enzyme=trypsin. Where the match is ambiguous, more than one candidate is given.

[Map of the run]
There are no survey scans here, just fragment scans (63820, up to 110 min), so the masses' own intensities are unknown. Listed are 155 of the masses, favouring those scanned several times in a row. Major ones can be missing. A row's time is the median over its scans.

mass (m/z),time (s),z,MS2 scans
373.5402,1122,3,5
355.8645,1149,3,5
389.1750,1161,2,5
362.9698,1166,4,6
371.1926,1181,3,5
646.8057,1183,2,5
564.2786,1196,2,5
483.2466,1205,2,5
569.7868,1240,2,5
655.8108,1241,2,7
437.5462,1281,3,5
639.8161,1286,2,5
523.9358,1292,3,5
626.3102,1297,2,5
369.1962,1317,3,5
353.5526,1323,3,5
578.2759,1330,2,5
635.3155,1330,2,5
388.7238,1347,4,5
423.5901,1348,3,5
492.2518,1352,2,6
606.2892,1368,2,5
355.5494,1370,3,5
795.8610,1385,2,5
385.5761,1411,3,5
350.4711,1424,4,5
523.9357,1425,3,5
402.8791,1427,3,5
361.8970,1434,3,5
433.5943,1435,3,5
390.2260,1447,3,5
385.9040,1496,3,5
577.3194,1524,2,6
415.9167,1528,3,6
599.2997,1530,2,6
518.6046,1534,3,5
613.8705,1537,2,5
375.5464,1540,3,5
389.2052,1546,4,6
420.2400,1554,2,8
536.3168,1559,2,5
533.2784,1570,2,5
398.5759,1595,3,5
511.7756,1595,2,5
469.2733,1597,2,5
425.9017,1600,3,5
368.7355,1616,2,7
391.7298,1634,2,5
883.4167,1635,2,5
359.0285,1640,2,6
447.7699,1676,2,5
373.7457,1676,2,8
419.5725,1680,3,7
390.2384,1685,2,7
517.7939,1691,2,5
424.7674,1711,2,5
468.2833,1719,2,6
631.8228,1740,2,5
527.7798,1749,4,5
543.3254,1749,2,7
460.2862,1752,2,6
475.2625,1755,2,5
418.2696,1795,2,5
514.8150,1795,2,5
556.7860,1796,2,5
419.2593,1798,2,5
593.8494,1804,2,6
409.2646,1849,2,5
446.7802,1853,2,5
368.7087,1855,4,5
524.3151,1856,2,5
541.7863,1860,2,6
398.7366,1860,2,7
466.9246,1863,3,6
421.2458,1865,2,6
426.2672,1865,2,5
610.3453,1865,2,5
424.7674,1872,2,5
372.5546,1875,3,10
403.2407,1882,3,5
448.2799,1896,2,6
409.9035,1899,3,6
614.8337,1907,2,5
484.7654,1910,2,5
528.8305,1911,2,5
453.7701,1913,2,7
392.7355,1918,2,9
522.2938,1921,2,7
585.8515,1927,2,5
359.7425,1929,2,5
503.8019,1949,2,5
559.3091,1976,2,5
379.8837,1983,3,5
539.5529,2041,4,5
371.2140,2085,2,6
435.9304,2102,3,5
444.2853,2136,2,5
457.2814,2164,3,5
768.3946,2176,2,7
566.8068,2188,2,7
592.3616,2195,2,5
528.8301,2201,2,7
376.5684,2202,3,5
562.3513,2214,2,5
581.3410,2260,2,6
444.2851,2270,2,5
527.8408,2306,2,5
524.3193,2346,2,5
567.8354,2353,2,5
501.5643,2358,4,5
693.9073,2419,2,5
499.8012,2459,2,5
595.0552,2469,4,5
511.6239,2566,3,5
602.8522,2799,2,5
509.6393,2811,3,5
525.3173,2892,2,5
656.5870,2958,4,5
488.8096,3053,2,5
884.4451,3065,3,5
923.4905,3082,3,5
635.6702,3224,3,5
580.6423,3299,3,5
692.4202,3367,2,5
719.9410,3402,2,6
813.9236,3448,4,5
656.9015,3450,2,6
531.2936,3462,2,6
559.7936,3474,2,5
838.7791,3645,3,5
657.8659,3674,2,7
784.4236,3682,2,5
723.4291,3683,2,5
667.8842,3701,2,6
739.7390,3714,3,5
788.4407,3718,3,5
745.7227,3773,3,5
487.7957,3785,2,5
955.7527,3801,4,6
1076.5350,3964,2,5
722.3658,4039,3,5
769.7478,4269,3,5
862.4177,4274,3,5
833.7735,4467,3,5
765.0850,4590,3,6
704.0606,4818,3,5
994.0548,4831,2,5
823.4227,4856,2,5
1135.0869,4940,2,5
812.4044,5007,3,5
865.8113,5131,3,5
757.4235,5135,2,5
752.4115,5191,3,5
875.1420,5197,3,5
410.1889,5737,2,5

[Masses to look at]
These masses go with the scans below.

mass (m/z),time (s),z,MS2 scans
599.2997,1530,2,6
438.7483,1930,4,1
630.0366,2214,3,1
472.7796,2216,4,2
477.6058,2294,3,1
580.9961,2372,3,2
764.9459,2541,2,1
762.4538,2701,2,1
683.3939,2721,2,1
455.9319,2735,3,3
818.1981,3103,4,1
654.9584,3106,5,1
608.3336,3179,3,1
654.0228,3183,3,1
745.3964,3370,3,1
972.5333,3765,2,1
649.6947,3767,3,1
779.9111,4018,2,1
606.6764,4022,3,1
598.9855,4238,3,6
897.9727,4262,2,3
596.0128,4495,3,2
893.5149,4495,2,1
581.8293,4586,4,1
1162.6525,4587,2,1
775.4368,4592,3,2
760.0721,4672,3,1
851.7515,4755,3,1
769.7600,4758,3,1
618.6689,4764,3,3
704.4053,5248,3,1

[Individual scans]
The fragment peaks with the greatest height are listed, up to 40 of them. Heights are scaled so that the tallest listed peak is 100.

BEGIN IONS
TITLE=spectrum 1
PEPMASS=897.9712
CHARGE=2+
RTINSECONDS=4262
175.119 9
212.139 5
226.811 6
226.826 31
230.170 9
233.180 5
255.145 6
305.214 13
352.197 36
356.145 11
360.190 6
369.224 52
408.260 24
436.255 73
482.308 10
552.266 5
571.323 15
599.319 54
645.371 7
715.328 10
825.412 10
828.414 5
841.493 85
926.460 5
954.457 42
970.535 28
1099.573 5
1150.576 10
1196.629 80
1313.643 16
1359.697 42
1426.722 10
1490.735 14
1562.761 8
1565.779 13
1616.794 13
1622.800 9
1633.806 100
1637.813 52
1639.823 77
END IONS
Best match: (tmtpro)-MYPEEPVYLPPR (secure, 99%)
Fragment annotation: 841.493 -> y7; 1196.629 -> y10; 436.255 -> b1; 599.319 -> b2; 369.224 -> y3; 954.457 -> b5; 1359.697 -> y11; 352.197 -> y3-NH3; 970.535 -> y8; 408.260 -> a1; 1313.643 -> b8; 571.323 -> a2; 305.214 -> intact tag; 356.145 -> int(PEE); 1150.576 -> b7; 482.308 -> y4; 1426.722 -> b9; 825.412 -> b4; 715.328 -> int(PEEPVY); 175.119 -> y1; 645.371 -> y5; 255.145 -> y2-NH3; 360.190 -> int(PVY); 926.460 -> a5; 1099.573 -> y9; 552.266 -> int(PEEPV)

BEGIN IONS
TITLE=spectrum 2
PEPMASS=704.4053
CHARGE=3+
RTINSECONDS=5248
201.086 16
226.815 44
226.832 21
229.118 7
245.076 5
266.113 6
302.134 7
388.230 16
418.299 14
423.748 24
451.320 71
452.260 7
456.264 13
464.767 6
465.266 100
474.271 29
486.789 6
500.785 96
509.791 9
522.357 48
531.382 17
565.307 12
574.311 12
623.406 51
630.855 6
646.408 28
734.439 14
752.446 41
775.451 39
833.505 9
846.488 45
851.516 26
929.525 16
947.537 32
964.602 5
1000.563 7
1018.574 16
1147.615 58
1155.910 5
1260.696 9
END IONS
Best match: (tmtpro)-LIDQ(deam)ATAEIVETAK(tmtpro) (secure, 99%)
Fragment annotation: 451.320 -> y1; 1147.615 -> b8; 623.406 -> y3; 522.357 -> y2; 846.488 -> b5; 752.446 -> y4; 775.451 -> b4; 947.537 -> b6; 646.408 -> b3; 851.516 -> y5; 531.382 -> b2; 929.525 -> b6-H2O; 201.086 -> int(Q(deam)A); 1018.574 -> b7; 734.439 -> y4-H2O; 418.299 -> b1; 565.307 -> y13^3; 1260.696 -> b9; 833.505 -> y5-H2O; 1000.563 -> b7-H2O; 302.134 -> int(Q(deam)AT); 229.118 -> int(ID); 245.076 -> int(DQ(deam)); 964.602 -> y6

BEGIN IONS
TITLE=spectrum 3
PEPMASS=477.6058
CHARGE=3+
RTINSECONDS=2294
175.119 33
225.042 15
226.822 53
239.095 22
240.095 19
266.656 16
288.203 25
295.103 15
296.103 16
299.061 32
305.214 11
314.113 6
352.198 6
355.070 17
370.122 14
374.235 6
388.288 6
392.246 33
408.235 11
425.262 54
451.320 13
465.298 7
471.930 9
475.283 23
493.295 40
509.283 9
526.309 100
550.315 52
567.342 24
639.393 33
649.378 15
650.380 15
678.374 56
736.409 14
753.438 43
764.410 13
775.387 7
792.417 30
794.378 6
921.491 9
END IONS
Best match: (tmtpro)-STGQNLTHLR (secure, 99%)
Fragment annotation: 526.309 -> y4; 678.374 -> b4; 425.262 -> y3; 550.315 -> b3; 753.438 -> y6; 493.295 -> b2; 639.393 -> y5; 392.246 -> b1; 175.119 -> y1; 792.417 -> b5; 288.203 -> y2; 475.283 -> b2-H2O; 650.380 -> a4; 736.409 -> y6-NH3; 305.214 -> intact tag; 408.235 -> y3-NH3; 509.283 -> y4-NH3; 471.930 -> parent-NH3^3; 921.491 -> y8-NH3; 775.387 -> b5-NH3; 465.298 -> a2; 352.198 -> int(LTH)

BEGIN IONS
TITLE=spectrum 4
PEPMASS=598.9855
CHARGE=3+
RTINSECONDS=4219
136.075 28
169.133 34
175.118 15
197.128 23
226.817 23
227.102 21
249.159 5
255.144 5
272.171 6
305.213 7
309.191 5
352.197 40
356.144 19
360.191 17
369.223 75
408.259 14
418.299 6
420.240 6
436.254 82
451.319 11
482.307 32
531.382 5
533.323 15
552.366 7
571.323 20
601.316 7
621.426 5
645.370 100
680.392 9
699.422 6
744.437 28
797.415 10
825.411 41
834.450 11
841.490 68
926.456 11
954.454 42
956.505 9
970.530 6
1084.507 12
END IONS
The same neutral mass as scan 1, at another charge. Recurring here: that scan's b4, b5, y1, y3, y4, y5, y7 and y8.
Best match: (tmtpro)-MYPEEPVYLPPR (secure, 99%)
Fragment annotation: 645.370 -> y5; 436.254 -> b1; 369.223 -> y3; 841.490 -> y7; 954.454 -> b5; 825.411 -> b4; 352.197 -> y3-NH3; 169.133 -> int(PV-CO); 482.307 -> y4; 136.075 -> immonium Y; 744.437 -> y6; 197.128 -> int(PV); 227.102 -> int(PE); 571.323 -> a2; 356.144 -> int(PEE); 360.191 -> int(PVY); 175.118 -> y1; 408.259 -> a1; 926.456 -> a5; 797.415 -> a4; 305.213 -> intact tag; 272.171 -> y2; 970.530 -> y8; 255.144 -> y2-NH3

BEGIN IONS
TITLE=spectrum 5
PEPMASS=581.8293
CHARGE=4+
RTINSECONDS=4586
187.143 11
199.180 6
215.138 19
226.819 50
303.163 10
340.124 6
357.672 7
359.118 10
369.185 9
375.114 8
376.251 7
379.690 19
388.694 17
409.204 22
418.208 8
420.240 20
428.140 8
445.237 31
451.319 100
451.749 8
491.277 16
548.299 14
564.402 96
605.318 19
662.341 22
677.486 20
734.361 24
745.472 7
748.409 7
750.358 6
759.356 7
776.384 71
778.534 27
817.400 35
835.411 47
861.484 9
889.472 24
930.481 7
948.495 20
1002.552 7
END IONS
Best match: (tmtpro)-DANGNLLADGDSVTIIK(tmtpro) (secure, 99%)
Fragment annotation: 451.319 -> y1; 564.402 -> y2; 776.384 -> b5; 778.534 -> y4; 889.472 -> b6; 662.341 -> b4; 420.240 -> b1; 677.486 -> y3; 605.318 -> b3; 215.138 -> int(TI); 491.277 -> b2; 187.143 -> int(TI-CO); 359.118 -> int(ADGD); 375.114 -> int(DGDS); 759.356 -> b5-NH3; 1002.552 -> b7

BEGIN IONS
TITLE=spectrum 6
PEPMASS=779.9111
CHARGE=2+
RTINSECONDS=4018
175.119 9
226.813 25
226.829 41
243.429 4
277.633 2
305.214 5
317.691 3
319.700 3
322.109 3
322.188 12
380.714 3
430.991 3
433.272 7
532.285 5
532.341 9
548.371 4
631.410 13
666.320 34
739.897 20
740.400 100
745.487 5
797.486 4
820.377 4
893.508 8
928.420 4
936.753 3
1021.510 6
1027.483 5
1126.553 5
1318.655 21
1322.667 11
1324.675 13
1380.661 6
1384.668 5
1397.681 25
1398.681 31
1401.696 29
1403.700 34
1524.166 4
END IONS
Best match: (tmtpro)-GAVVFDNTEFR (secure, 99%)
Fragment annotation: 666.320 -> y5; 631.410 -> b4; 322.188 -> y2; 175.119 -> y1; 532.341 -> b3; 893.508 -> b6; 433.272 -> b2; 1126.553 -> y9; 1027.483 -> y8; 305.214 -> intact tag; 928.420 -> y7

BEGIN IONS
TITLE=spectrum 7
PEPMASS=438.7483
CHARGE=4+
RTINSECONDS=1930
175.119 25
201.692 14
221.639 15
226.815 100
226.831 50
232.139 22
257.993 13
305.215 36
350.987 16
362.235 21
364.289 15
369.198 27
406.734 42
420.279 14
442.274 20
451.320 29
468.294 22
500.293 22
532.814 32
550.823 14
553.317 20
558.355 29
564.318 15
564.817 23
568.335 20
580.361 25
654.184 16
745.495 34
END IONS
Best match: (tmtpro)-M(ox)K(tmtpro)DEAIAHGR (secure, 99%)
Fragment annotation: 305.215 -> intact tag; 369.198 -> y3; 175.119 -> y1; 564.817 -> b4^2; 232.139 -> y2; 500.293 -> b3^2; 553.317 -> y5

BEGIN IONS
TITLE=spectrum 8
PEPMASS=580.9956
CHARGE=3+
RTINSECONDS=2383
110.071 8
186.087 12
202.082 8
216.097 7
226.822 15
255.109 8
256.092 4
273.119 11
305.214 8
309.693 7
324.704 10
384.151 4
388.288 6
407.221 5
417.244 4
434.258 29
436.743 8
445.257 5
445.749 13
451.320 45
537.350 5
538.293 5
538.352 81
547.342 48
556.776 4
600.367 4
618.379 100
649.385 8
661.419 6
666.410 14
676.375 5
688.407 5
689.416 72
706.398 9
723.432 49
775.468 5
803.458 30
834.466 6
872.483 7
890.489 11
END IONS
Best match: (tmtpro)-EIAANSQGQSK(tmtpro) (secure, 99%)
Fragment annotation: 618.379 -> b3; 538.352 -> y2; 689.416 -> b4; 723.432 -> y4; 547.342 -> b2; 451.320 -> y1; 803.458 -> b5; 434.258 -> b1; 666.410 -> y3; 186.087 -> int(AN); 890.489 -> b6; 273.119 -> int(ANS); 324.704 -> y3-H2O^2; 202.082 -> int(NS); 649.385 -> y3-NH3; 255.109 -> int(ANS-H2O); 305.214 -> intact tag; 872.483 -> b6-H2O; 216.097 -> int(SQ); 661.419 -> a4; 834.466 -> y5-NH3; 775.468 -> a5; 417.244 -> y5-H2O^2; 600.367 -> b3-H2O

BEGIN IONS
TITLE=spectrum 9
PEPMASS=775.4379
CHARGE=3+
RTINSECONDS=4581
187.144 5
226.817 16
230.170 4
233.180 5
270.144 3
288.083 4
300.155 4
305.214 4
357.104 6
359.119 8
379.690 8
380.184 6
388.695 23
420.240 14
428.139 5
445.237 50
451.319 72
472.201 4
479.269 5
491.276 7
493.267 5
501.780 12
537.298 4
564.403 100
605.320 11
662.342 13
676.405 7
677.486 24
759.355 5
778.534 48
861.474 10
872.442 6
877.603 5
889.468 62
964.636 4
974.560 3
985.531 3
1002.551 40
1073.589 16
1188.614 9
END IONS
Same neutral mass as scan 5, at another charge and at about the same time. Shared peaks include scan 5's b3, b4, b6, b7, y1, y2, y3 and y4.
Best match: (tmtpro)-DANGNLLADGDSVTIIK(tmtpro) (secure, 99%)
Fragment annotation: 564.403 -> y2; 451.319 -> y1; 889.468 -> b6; 778.534 -> y4; 1002.551 -> b7; 677.486 -> y3; 1073.589 -> b8; 420.240 -> b1; 662.342 -> b4; 605.320 -> b3; 861.474 -> a6; 1188.614 -> b9; 359.119 -> int(ADGD); 491.276 -> b2; 872.442 -> b6-NH3; 877.603 -> y5; 759.355 -> b5-NH3; 305.214 -> intact tag; 964.636 -> y6; 300.155 -> int(LAD); 288.083 -> int(DGD); 985.531 -> b7-NH3; 974.560 -> a7

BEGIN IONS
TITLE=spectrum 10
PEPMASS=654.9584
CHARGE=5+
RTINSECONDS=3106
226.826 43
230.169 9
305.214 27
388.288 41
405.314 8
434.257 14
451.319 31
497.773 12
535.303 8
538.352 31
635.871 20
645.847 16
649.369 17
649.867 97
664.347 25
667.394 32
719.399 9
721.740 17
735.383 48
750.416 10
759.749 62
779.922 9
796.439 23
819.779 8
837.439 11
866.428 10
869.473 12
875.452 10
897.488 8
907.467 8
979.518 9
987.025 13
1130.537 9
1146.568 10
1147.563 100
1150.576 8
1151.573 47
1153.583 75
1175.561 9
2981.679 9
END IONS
Best match: (tmtpro)-ETEAMK(tmtpro)PYN(deam)GK(tmtpro)NPTEESK(tmtpro) (probable, 95%)
Fragment annotation: 649.867 -> b6^2; 759.749 -> b12^3; 735.383 -> b4; 667.394 -> y3; 538.352 -> y2; 451.319 -> y1; 305.214 -> intact tag; 664.347 -> b3; 796.439 -> y4; 721.740 -> b11^3; 434.257 -> b1; 987.025 -> y12^2; 497.773 -> y6^2; 837.439 -> b9^2; 866.428 -> b5; 719.399 -> int(N(deam)GK(tmtpro)N); 779.922 -> b8^2; 979.518 -> int(PYN(deam)GK(tmtpro)N); 535.303 -> b2; 897.488 -> y5

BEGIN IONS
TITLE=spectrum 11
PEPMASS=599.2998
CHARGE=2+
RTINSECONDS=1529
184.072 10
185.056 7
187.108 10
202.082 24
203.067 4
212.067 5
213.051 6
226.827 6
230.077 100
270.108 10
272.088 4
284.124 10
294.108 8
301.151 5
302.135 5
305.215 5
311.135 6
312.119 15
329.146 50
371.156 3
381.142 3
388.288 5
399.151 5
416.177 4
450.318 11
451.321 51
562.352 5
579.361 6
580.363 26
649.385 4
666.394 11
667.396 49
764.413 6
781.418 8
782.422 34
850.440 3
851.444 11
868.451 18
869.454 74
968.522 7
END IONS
Best match: NDVSDSEK(tmtpro) (secure, 99%)
Fragment annotation: 230.077 -> b2; 869.454 -> y5; 451.321 -> y1; 329.146 -> b3; 667.396 -> y3; 782.422 -> y4; 580.363 -> y2; 202.082 -> a2; 312.119 -> b3-NH3; 851.444 -> y5-H2O; 284.124 -> int(DVS-H2O); 187.108 -> int(VS); 185.056 -> int(SD-H2O); 968.522 -> y6; 213.051 -> b2-NH3; 311.135 -> b3-H2O; 764.413 -> y4-H2O; 212.067 -> b2-H2O; 302.135 -> int(DVS); 562.352 -> y2-H2O; 301.151 -> a3; 399.151 -> b4-NH3; 305.215 -> intact tag; 416.177 -> b4; 203.067 -> int(SD); 649.385 -> y3-H2O

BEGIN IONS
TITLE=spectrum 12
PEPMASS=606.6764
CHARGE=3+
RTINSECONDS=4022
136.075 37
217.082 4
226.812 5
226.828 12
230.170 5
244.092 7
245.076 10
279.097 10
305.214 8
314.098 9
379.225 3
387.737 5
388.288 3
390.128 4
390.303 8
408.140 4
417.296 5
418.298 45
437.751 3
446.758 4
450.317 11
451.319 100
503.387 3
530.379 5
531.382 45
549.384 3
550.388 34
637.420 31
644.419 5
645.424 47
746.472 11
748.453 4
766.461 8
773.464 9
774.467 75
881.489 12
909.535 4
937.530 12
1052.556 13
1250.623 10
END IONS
Best match: (tmtpro)-LINEYDESVK(tmtpro) (secure, 99%)
Fragment annotation: 451.319 -> y1; 774.467 -> b4; 645.424 -> b3; 418.298 -> b1; 531.382 -> b2; 136.075 -> immonium Y; 550.388 -> y2; 637.420 -> y3; 1052.556 -> b6; 937.530 -> b5; 881.489 -> y5; 746.472 -> a4; 1250.623 -> b8-H2O; 245.076 -> int(DE); 279.097 -> int(YD); 305.214 -> intact tag; 766.461 -> y4; 390.303 -> a1; 244.092 -> int(NE); 217.082 -> int(ES); 909.535 -> a5; 748.453 -> y4-H2O; 408.140 -> int(EYD); 390.128 -> int(EYD-H2O); 503.387 -> a2

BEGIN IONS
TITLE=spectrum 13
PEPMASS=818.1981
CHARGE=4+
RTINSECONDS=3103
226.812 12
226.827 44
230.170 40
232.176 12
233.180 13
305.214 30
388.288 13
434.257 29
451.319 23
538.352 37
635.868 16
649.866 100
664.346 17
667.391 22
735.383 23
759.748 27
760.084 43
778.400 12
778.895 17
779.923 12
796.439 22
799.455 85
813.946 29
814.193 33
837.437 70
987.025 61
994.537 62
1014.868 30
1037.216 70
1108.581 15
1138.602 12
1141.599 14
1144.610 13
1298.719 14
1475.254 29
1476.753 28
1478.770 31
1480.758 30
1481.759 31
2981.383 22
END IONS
Compared with scan 10, this peptide measures about 0.99 Da lighter. Recurring here: scan 10's b3, b4, b6^2, b8^2, y1, y2, y3 and y4.
Best match: (tmtpro)-ETEAMK(tmtpro)PYNGK(tmtpro)NPTEESK(tmtpro) (secure, 99%)
Fragment annotation: 649.866 -> b6^2; 799.455 -> y9^2; 994.537 -> y6; 538.352 -> y2; 814.193 -> parent-NH3^4 iso1; 305.214 -> intact tag; 434.257 -> b1; 813.946 -> parent-NH3^4; 451.319 -> y1; 735.383 -> b4; 796.439 -> y4; 667.391 -> y3; 664.346 -> b3; 1108.581 -> y7; 1298.719 -> b6; 779.923 -> b8^2

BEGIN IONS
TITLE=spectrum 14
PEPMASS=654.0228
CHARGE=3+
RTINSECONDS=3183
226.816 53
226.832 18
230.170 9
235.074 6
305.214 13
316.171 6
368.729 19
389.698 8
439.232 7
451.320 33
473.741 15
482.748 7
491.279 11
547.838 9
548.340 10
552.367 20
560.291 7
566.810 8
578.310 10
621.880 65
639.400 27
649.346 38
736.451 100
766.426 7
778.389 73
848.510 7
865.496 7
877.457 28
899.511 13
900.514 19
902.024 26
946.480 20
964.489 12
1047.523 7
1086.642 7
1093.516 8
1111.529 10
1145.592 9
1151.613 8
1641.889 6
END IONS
Best match: (tmtpro)-ADSAEVSM(ox)IPSTK(tmtpro) (secure, 99%)
Fragment annotation: 736.451 -> y4; 778.389 -> b5; 649.346 -> b4; 451.320 -> y1; 877.457 -> b6; 639.400 -> y3; 552.367 -> y2; 946.480 -> b7-H2O; 368.729 -> y4^2; 305.214 -> intact tag; 964.489 -> b7; 491.279 -> b2; 1111.529 -> b8; 578.310 -> b3; 1093.516 -> b8-H2O; 1047.523 -> b8-CH4SO; 235.074 -> int(SM(ox))

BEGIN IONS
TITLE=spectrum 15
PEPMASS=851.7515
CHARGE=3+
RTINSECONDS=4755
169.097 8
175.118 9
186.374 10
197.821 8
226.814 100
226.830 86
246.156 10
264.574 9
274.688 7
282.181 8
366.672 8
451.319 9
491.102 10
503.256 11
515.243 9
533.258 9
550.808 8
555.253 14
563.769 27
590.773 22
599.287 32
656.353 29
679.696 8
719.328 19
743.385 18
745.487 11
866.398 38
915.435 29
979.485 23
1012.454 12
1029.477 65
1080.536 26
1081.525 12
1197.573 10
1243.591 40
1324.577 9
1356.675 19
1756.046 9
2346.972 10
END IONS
Best match: (tmtpro)-STYSGDNPAIYTIFSEQEAR (secure, 99%)
Fragment annotation: 1029.477 -> b7; 1243.591 -> y10; 866.398 -> y7; 915.435 -> b6; 656.353 -> b3; 1080.536 -> y9; 979.485 -> y8; 1356.675 -> y11; 719.328 -> y6; 743.385 -> b4; 1012.454 -> b7-NH3; 503.256 -> y4; 1197.573 -> b9; 246.156 -> y2; 175.118 -> y1; 169.097 -> int(PA); 282.181 -> int(PAI)

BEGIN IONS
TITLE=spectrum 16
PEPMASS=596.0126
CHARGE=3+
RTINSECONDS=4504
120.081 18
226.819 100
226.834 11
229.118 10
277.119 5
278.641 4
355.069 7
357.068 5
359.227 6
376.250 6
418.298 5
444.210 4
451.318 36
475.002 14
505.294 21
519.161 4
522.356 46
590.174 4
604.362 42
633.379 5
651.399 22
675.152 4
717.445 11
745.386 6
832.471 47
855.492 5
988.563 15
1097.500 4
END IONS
Best match: (tmtpro)-AEVIDVGFEAK(tmtpro) (secure, 99%)
Fragment annotation: 832.471 -> b5; 522.356 -> y2; 604.362 -> b3; 451.318 -> y1; 651.399 -> y3; 505.294 -> b2; 120.081 -> immonium F; 988.563 -> b7; 717.445 -> b4; 229.118 -> int(EV); 376.250 -> b1; 277.119 -> int(FE); 855.492 -> y5

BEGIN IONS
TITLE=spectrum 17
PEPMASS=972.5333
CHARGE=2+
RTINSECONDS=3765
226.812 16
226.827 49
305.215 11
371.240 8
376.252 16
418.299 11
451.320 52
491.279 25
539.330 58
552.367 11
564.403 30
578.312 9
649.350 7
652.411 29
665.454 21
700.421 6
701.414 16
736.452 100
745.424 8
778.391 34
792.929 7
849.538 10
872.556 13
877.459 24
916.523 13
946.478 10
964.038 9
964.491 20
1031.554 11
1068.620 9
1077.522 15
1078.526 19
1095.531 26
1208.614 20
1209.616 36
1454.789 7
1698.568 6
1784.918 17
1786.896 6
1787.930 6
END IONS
Against scan 14, the neutral mass is about 15.99 Da lighter. Shared peaks include scan 14's b3, b4, b5, b6, b7, y1, y2 and y4. Shifted by that mass: that scan's b8 to 1095.531.
Best match: (tmtpro)-ADSAEVSMIPSTK(tmtpro) (secure, 99%)
Fragment annotation: 736.452 -> y4; 451.320 -> y1; 778.391 -> b5; 1095.531 -> b8; 491.279 -> b2; 877.459 -> b6; 964.491 -> b7; 1208.614 -> b9; 1078.526 -> b8-H2O iso1; 376.252 -> b1; 1077.522 -> b8-H2O; 305.215 -> intact tag; 552.367 -> y2; 849.538 -> y5; 946.478 -> b7-H2O; 578.312 -> b3; 649.350 -> b4

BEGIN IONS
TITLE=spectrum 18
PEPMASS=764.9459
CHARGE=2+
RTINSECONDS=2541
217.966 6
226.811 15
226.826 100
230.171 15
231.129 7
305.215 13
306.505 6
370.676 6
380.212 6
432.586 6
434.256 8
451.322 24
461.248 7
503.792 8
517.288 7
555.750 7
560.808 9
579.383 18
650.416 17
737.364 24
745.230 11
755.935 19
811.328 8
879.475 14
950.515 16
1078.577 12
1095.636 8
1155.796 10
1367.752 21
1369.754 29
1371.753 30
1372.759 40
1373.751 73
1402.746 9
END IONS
Best match: (tmtpro)-ESSGTLAQK(tmtpro) (secure, 98%)
Fragment annotation: 451.322 -> y1; 755.935 -> parent-H2O^2; 579.383 -> y2; 650.416 -> y3; 950.515 -> b7; 879.475 -> b6; 305.215 -> intact tag; 1078.577 -> b8; 1095.636 -> y8; 434.256 -> b1

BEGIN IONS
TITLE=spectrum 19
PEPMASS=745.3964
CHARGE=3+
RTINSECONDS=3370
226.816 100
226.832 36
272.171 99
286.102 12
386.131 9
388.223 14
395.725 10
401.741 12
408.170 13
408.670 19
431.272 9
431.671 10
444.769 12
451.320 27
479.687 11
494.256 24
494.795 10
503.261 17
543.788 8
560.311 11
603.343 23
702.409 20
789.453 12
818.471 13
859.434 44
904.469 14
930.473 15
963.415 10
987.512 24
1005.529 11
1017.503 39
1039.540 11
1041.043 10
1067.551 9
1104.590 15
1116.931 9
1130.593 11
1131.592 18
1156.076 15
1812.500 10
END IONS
Best match: (tmtpro)-PGGSVSDTVISAGGGQSLQGR (secure, 99%)
Fragment annotation: 859.434 -> y9; 1017.503 -> y11; 987.512 -> b8-H2O; 603.343 -> b4; 702.409 -> b5; 1104.590 -> b9; 930.473 -> y10; 904.469 -> b7; 789.453 -> b6; 1130.593 -> y12; 1005.529 -> b8; 560.311 -> y5

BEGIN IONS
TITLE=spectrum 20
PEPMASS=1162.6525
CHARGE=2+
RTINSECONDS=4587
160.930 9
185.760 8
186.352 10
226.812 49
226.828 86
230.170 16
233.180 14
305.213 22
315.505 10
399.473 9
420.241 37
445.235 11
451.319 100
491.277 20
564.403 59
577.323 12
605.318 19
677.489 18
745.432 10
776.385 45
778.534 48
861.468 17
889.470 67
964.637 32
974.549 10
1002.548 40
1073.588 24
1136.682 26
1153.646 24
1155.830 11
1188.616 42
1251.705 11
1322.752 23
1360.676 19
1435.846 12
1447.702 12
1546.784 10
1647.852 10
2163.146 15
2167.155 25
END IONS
The same neutral mass as scan 9, at another charge and at about the same time. Recurring here: scan 9's b7, b8, b9, y1, y2, y3, y4 and y6.
Best match: (tmtpro)-DANGNLLADGDSVTIIK(tmtpro) (secure, 99%)
Fragment annotation: 451.319 -> y1; 889.470 -> b6; 564.403 -> y2; 778.534 -> y4; 776.385 -> b5; 1188.616 -> b9; 1002.548 -> b7; 420.241 -> b1; 964.637 -> y6; 1136.682 -> y8; 1073.588 -> b8; 1153.646 -> parent-H2O^2; 1322.752 -> y10; 305.213 -> intact tag; 491.277 -> b2; 1360.676 -> b11; 605.318 -> b3; 677.489 -> y3; 861.468 -> a6; 1447.702 -> b12; 1435.846 -> y11; 577.323 -> a3; 1251.705 -> y9; 1546.784 -> b13

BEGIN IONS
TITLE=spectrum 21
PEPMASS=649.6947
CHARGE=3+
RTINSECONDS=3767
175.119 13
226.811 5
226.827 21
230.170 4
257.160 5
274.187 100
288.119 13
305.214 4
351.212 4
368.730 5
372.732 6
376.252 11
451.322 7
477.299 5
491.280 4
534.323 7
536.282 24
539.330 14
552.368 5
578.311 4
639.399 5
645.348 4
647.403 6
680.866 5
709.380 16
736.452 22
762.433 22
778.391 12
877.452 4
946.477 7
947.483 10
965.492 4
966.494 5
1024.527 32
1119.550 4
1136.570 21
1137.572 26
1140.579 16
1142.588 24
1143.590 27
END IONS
Best match: (tmtpro)-ADSAEVSMIPSTK(tmtpro) with an M+3 precursor (secure, 99%)
Fragment annotation: 736.452 -> y4; 778.391 -> b5; 376.252 -> b1; 947.483 -> b7-H2O iso1; 946.477 -> b7-H2O; 451.322 -> y1; 552.368 -> y2; 368.730 -> y4^2; 639.399 -> y3; 305.214 -> intact tag; 491.280 -> b2; 578.311 -> b3; 877.452 -> b6

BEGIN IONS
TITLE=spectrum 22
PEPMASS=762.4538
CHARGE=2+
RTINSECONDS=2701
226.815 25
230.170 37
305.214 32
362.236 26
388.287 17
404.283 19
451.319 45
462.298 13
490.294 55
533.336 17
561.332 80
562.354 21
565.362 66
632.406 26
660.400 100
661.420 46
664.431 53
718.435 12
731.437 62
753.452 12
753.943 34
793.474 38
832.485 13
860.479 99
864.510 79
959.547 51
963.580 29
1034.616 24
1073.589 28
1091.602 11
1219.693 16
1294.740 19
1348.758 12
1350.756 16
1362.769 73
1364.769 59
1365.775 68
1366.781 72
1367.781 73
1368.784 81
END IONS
Best match: (tmtpro)-GQAVAEVNK(tmtpro) (secure, 99%)
Fragment annotation: 660.400 -> b4; 860.479 -> b6; 561.332 -> b3; 864.510 -> y5; 565.362 -> y2; 731.437 -> b5; 490.294 -> b2; 664.431 -> y3; 959.547 -> b7; 451.319 -> y1; 793.474 -> y4; 753.943 -> parent-NH3^2; 305.214 -> intact tag; 963.580 -> y6; 1073.589 -> b8; 632.406 -> a4; 362.236 -> b1; 1034.616 -> y7; 533.336 -> a3; 462.298 -> a2; 832.485 -> a6; 753.452 -> parent-H2O^2

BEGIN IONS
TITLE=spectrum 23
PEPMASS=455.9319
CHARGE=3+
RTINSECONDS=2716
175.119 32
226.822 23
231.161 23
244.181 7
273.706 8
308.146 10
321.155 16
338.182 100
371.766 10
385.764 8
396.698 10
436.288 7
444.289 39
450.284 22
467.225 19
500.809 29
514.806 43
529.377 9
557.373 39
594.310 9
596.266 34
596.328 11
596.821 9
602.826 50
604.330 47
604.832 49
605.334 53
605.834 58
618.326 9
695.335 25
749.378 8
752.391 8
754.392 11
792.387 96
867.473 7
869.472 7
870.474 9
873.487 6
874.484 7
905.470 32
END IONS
Best match: (tmtpro)-RIPVEEYR (secure, 99%)
Fragment annotation: 338.182 -> y2; 792.387 -> y6; 514.806 -> b6^2; 557.373 -> b2-NH3; 596.266 -> y4; 905.470 -> y7; 175.119 -> y1; 695.335 -> y5; 231.161 -> b1^2; 450.284 -> b5^2; 467.225 -> y3; 321.155 -> y2-NH3; 396.698 -> y6^2; 385.764 -> b4^2

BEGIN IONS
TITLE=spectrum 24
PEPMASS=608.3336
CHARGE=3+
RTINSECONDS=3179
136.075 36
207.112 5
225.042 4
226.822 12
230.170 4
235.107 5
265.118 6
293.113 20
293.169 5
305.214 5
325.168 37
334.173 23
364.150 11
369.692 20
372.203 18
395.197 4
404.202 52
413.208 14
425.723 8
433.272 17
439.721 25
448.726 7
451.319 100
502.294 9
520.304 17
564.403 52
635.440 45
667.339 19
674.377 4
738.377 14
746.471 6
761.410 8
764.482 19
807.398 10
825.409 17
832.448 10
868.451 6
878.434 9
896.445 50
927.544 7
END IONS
Best match: (tmtpro)-QSM(ox)ASAYEAIK(tmtpro) (secure, 99%)
Fragment annotation: 451.319 -> y1; 564.403 -> y2; 896.445 -> b6; 635.440 -> y3; 136.075 -> immonium Y; 293.113 -> int(YE); 667.339 -> b3; 764.482 -> y4; 433.272 -> b1; 825.409 -> b5; 520.304 -> b2; 738.377 -> b4; 364.150 -> int(AYE); 832.448 -> b6-CH4SO; 807.398 -> b5-H2O; 878.434 -> b6-H2O; 502.294 -> b2-H2O; 761.410 -> b5-CH4SO; 927.544 -> y5; 265.118 -> int(YE-CO); 868.451 -> a6; 746.471 -> y4-H2O; 235.107 -> int(AY); 305.214 -> intact tag; 207.112 -> int(AY-CO); 674.377 -> b4-CH4SO

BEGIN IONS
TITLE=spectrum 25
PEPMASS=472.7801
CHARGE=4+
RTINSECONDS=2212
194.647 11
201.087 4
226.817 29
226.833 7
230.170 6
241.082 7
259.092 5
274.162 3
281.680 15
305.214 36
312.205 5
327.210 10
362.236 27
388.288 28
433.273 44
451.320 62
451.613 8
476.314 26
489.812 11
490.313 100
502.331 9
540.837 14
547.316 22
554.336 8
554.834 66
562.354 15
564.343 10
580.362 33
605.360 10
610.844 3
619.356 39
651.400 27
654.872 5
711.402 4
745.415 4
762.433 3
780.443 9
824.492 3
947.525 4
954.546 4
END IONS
Best match: (tmtpro)-GANK(tmtpro)EEAEK(tmtpro) (secure, 99%)
Fragment annotation: 490.313 -> b4^2; 554.834 -> b5^2; 451.320 -> y1; 433.273 -> b2; 619.356 -> b6^2; 305.214 -> intact tag; 580.362 -> y2; 651.400 -> y3; 362.236 -> b1; 547.316 -> b3; 562.354 -> y2-H2O; 281.680 -> y2-H2O^2; 780.443 -> y4; 241.082 -> int(EE-H2O); 654.872 -> b7^2; 259.092 -> int(EE); 201.087 -> int(EA); 762.433 -> y4-H2O; 610.844 -> b6-NH3^2

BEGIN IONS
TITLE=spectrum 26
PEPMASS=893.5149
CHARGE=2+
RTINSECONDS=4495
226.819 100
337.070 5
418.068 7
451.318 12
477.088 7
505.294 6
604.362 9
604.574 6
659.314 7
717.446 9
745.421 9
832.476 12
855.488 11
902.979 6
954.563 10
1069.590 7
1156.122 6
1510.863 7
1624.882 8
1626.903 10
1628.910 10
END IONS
The same neutral mass as scan 16, at another charge and at about the same time. Recurring here: scan 16's b2, b3, b4, b5, y1 and y5.
Best match: (tmtpro)-AEVIDVGFEAK(tmtpro) (secure, 99%)
Fragment annotation: 451.318 -> y1; 832.476 -> b5; 855.488 -> y5; 954.563 -> y6; 717.446 -> b4; 604.362 -> b3; 1069.590 -> y7; 505.294 -> b2

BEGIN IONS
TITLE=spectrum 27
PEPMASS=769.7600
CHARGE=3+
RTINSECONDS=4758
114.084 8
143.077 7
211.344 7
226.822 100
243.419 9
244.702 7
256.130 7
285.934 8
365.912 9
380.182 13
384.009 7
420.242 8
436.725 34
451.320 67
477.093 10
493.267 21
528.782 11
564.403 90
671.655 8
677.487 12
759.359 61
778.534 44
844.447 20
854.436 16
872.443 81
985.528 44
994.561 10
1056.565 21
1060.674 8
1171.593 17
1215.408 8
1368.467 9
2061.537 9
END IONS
Best match: (tmtpro)-DANGN(-nh3)LLADGDSVTIIK(tmtpro) (uncertain, 40%); else (tmtpro)-DAN(-nh3)GNLLADGDSVTIIK(tmtpro) (outside chance, 35%)
Too few site-determining ions to place the modification firmly.
Fragment annotation under the best match: 564.403 -> y2; 872.443 -> b6; 451.320 -> y1; 759.359 -> b5; 778.534 -> y4; 985.528 -> b7; 1056.565 -> b8; 844.447 -> a6; 1171.593 -> b9; 854.436 -> b6-H2O; 677.487 -> y3; 420.242 -> b1

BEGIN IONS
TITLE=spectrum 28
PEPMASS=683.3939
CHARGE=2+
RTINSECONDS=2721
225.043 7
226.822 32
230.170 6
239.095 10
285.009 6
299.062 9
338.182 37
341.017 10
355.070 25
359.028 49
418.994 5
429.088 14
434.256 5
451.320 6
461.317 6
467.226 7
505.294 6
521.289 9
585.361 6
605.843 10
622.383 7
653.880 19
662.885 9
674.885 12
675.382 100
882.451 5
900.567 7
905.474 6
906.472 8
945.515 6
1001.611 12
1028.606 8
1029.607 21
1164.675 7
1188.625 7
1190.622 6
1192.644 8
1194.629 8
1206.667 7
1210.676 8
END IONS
The same neutral mass as scan 23, in a different charge state and at about the same time. Shared peaks include that scan's y2, y3 and y7.
Best match: (tmtpro)-RIPVEEYR (probable, 90%)
Fragment annotation: 338.182 -> y2; 674.885 -> parent-NH3^2; 1028.606 -> b6; 467.226 -> y3; 461.317 -> b1; 905.474 -> y7

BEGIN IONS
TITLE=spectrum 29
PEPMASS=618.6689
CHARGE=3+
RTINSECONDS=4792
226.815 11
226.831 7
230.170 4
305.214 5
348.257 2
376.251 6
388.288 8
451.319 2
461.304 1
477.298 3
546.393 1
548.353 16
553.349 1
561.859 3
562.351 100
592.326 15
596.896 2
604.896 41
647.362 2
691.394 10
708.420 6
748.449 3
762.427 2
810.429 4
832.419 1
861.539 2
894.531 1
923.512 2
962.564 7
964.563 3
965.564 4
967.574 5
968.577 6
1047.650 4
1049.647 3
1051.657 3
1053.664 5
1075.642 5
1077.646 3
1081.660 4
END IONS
Best match: (tmtpro)-NVEYLVVEAAGETR (probable, 90%)
Fragment annotation: 305.214 -> intact tag; 810.429 -> b4; 647.362 -> b3; 923.512 -> b5; 832.419 -> y8

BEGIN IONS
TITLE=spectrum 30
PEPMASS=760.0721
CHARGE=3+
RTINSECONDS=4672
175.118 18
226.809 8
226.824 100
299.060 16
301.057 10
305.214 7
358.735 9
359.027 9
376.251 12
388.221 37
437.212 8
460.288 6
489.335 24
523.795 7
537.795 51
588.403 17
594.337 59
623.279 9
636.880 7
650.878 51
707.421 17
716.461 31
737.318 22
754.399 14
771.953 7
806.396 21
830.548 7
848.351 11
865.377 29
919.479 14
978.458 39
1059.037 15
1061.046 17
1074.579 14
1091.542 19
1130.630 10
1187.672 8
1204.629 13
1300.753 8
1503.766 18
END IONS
Best match: (tmtpro)-RAQDGLELLIQNGEFDR (secure, 99%)
Fragment annotation: 594.337 -> b8^2; 537.795 -> b7^2; 650.878 -> b9^2; 978.458 -> y8; 388.221 -> b4^2; 865.377 -> y7; 737.318 -> y6; 1091.542 -> y9; 175.118 -> y1; 1503.766 -> y13; 707.421 -> b10^2; 754.399 -> parent-NH3^3; 1074.579 -> b7; 1204.629 -> y10; 848.351 -> y7-NH3; 623.279 -> y5; 1300.753 -> b9; 1187.672 -> b8; 437.212 -> y3; 305.214 -> intact tag
Further peaks fit a co-eluting peptide: (tmtpro)-AIVQLEDGVQISSGDTLAR [z=3] - 460.288 -> y4; 489.335 -> b2; 588.403 -> b3; 716.461 -> b4; 806.396 -> y8; 919.479 -> y9; 1130.630 -> b8

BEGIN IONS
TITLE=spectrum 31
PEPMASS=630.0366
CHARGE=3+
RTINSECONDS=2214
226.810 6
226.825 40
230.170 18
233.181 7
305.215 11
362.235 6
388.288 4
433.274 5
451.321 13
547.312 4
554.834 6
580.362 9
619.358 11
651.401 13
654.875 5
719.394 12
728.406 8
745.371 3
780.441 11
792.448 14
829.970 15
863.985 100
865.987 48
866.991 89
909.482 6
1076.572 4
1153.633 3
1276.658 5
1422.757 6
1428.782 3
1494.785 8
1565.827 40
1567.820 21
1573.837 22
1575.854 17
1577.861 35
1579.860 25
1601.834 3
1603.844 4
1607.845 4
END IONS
The same neutral mass as scan 25, in a different charge state and at about the same time. Recurring here: that scan's b3, b5^2, b6^2, b7^2, y1, y2, y3 and y4.
Best match: (tmtpro)-GANK(tmtpro)EEAEK(tmtpro) (secure, 99%)
Fragment annotation: 451.321 -> y1; 651.401 -> y3; 719.394 -> b8^2; 619.358 -> b6^2; 305.215 -> intact tag; 780.441 -> y4; 580.362 -> y2; 909.482 -> y5; 362.235 -> b1; 554.834 -> b5^2; 654.875 -> b7^2; 433.274 -> b2; 547.312 -> b3

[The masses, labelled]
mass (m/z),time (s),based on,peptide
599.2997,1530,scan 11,NDVSDSEK(tmtpro)
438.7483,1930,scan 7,(tmtpro)-M(ox)K(tmtpro)DEAIAHGR
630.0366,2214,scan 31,(tmtpro)-GANK(tmtpro)EEAEK(tmtpro)
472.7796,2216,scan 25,(tmtpro)-GANK(tmtpro)EEAEK(tmtpro)
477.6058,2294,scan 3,(tmtpro)-STGQNLTHLR
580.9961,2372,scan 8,(tmtpro)-EIAANSQGQSK(tmtpro)
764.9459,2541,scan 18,(tmtpro)-ESSGTLAQK(tmtpro)
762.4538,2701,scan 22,(tmtpro)-GQAVAEVNK(tmtpro)
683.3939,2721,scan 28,(tmtpro)-RIPVEEYR
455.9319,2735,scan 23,(tmtpro)-RIPVEEYR
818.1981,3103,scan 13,(tmtpro)-ETEAMK(tmtpro)PYNGK(tmtpro)NPTEESK(tmtpro)
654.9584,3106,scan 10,(tmtpro)-ETEAMK(tmtpro)PYN(deam)GK(tmtpro)NPTEESK(tmtpro)
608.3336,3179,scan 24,(tmtpro)-QSM(ox)ASAYEAIK(tmtpro)
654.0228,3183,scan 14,(tmtpro)-ADSAEVSM(ox)IPSTK(tmtpro)
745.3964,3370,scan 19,(tmtpro)-PGGSVSDTVISAGGGQSLQGR
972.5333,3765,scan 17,(tmtpro)-ADSAEVSMIPSTK(tmtpro)
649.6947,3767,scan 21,(tmtpro)-ADSAEVSMIPSTK(tmtpro) with an M+3 precursor
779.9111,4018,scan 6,(tmtpro)-GAVVFDNTEFR
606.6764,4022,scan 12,(tmtpro)-LINEYDESVK(tmtpro)
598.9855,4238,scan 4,(tmtpro)-MYPEEPVYLPPR
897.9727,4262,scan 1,(tmtpro)-MYPEEPVYLPPR
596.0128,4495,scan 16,(tmtpro)-AEVIDVGFEAK(tmtpro)
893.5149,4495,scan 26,(tmtpro)-AEVIDVGFEAK(tmtpro)
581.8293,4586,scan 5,(tmtpro)-DANGNLLADGDSVTIIK(tmtpro)
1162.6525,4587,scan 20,(tmtpro)-DANGNLLADGDSVTIIK(tmtpro)
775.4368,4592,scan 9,(tmtpro)-DANGNLLADGDSVTIIK(tmtpro)
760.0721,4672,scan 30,(tmtpro)-RAQDGLELLIQNGEFDR
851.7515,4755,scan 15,(tmtpro)-STYSGDNPAIYTIFSEQEAR
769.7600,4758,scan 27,(tmtpro)-DANGN(-nh3)LLADGDSVTIIK(tmtpro) (only a guess)
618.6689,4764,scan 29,(tmtpro)-NVEYLVVEAAGETR
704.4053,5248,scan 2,(tmtpro)-LIDQ(deam)ATAEIVETAK(tmtpro)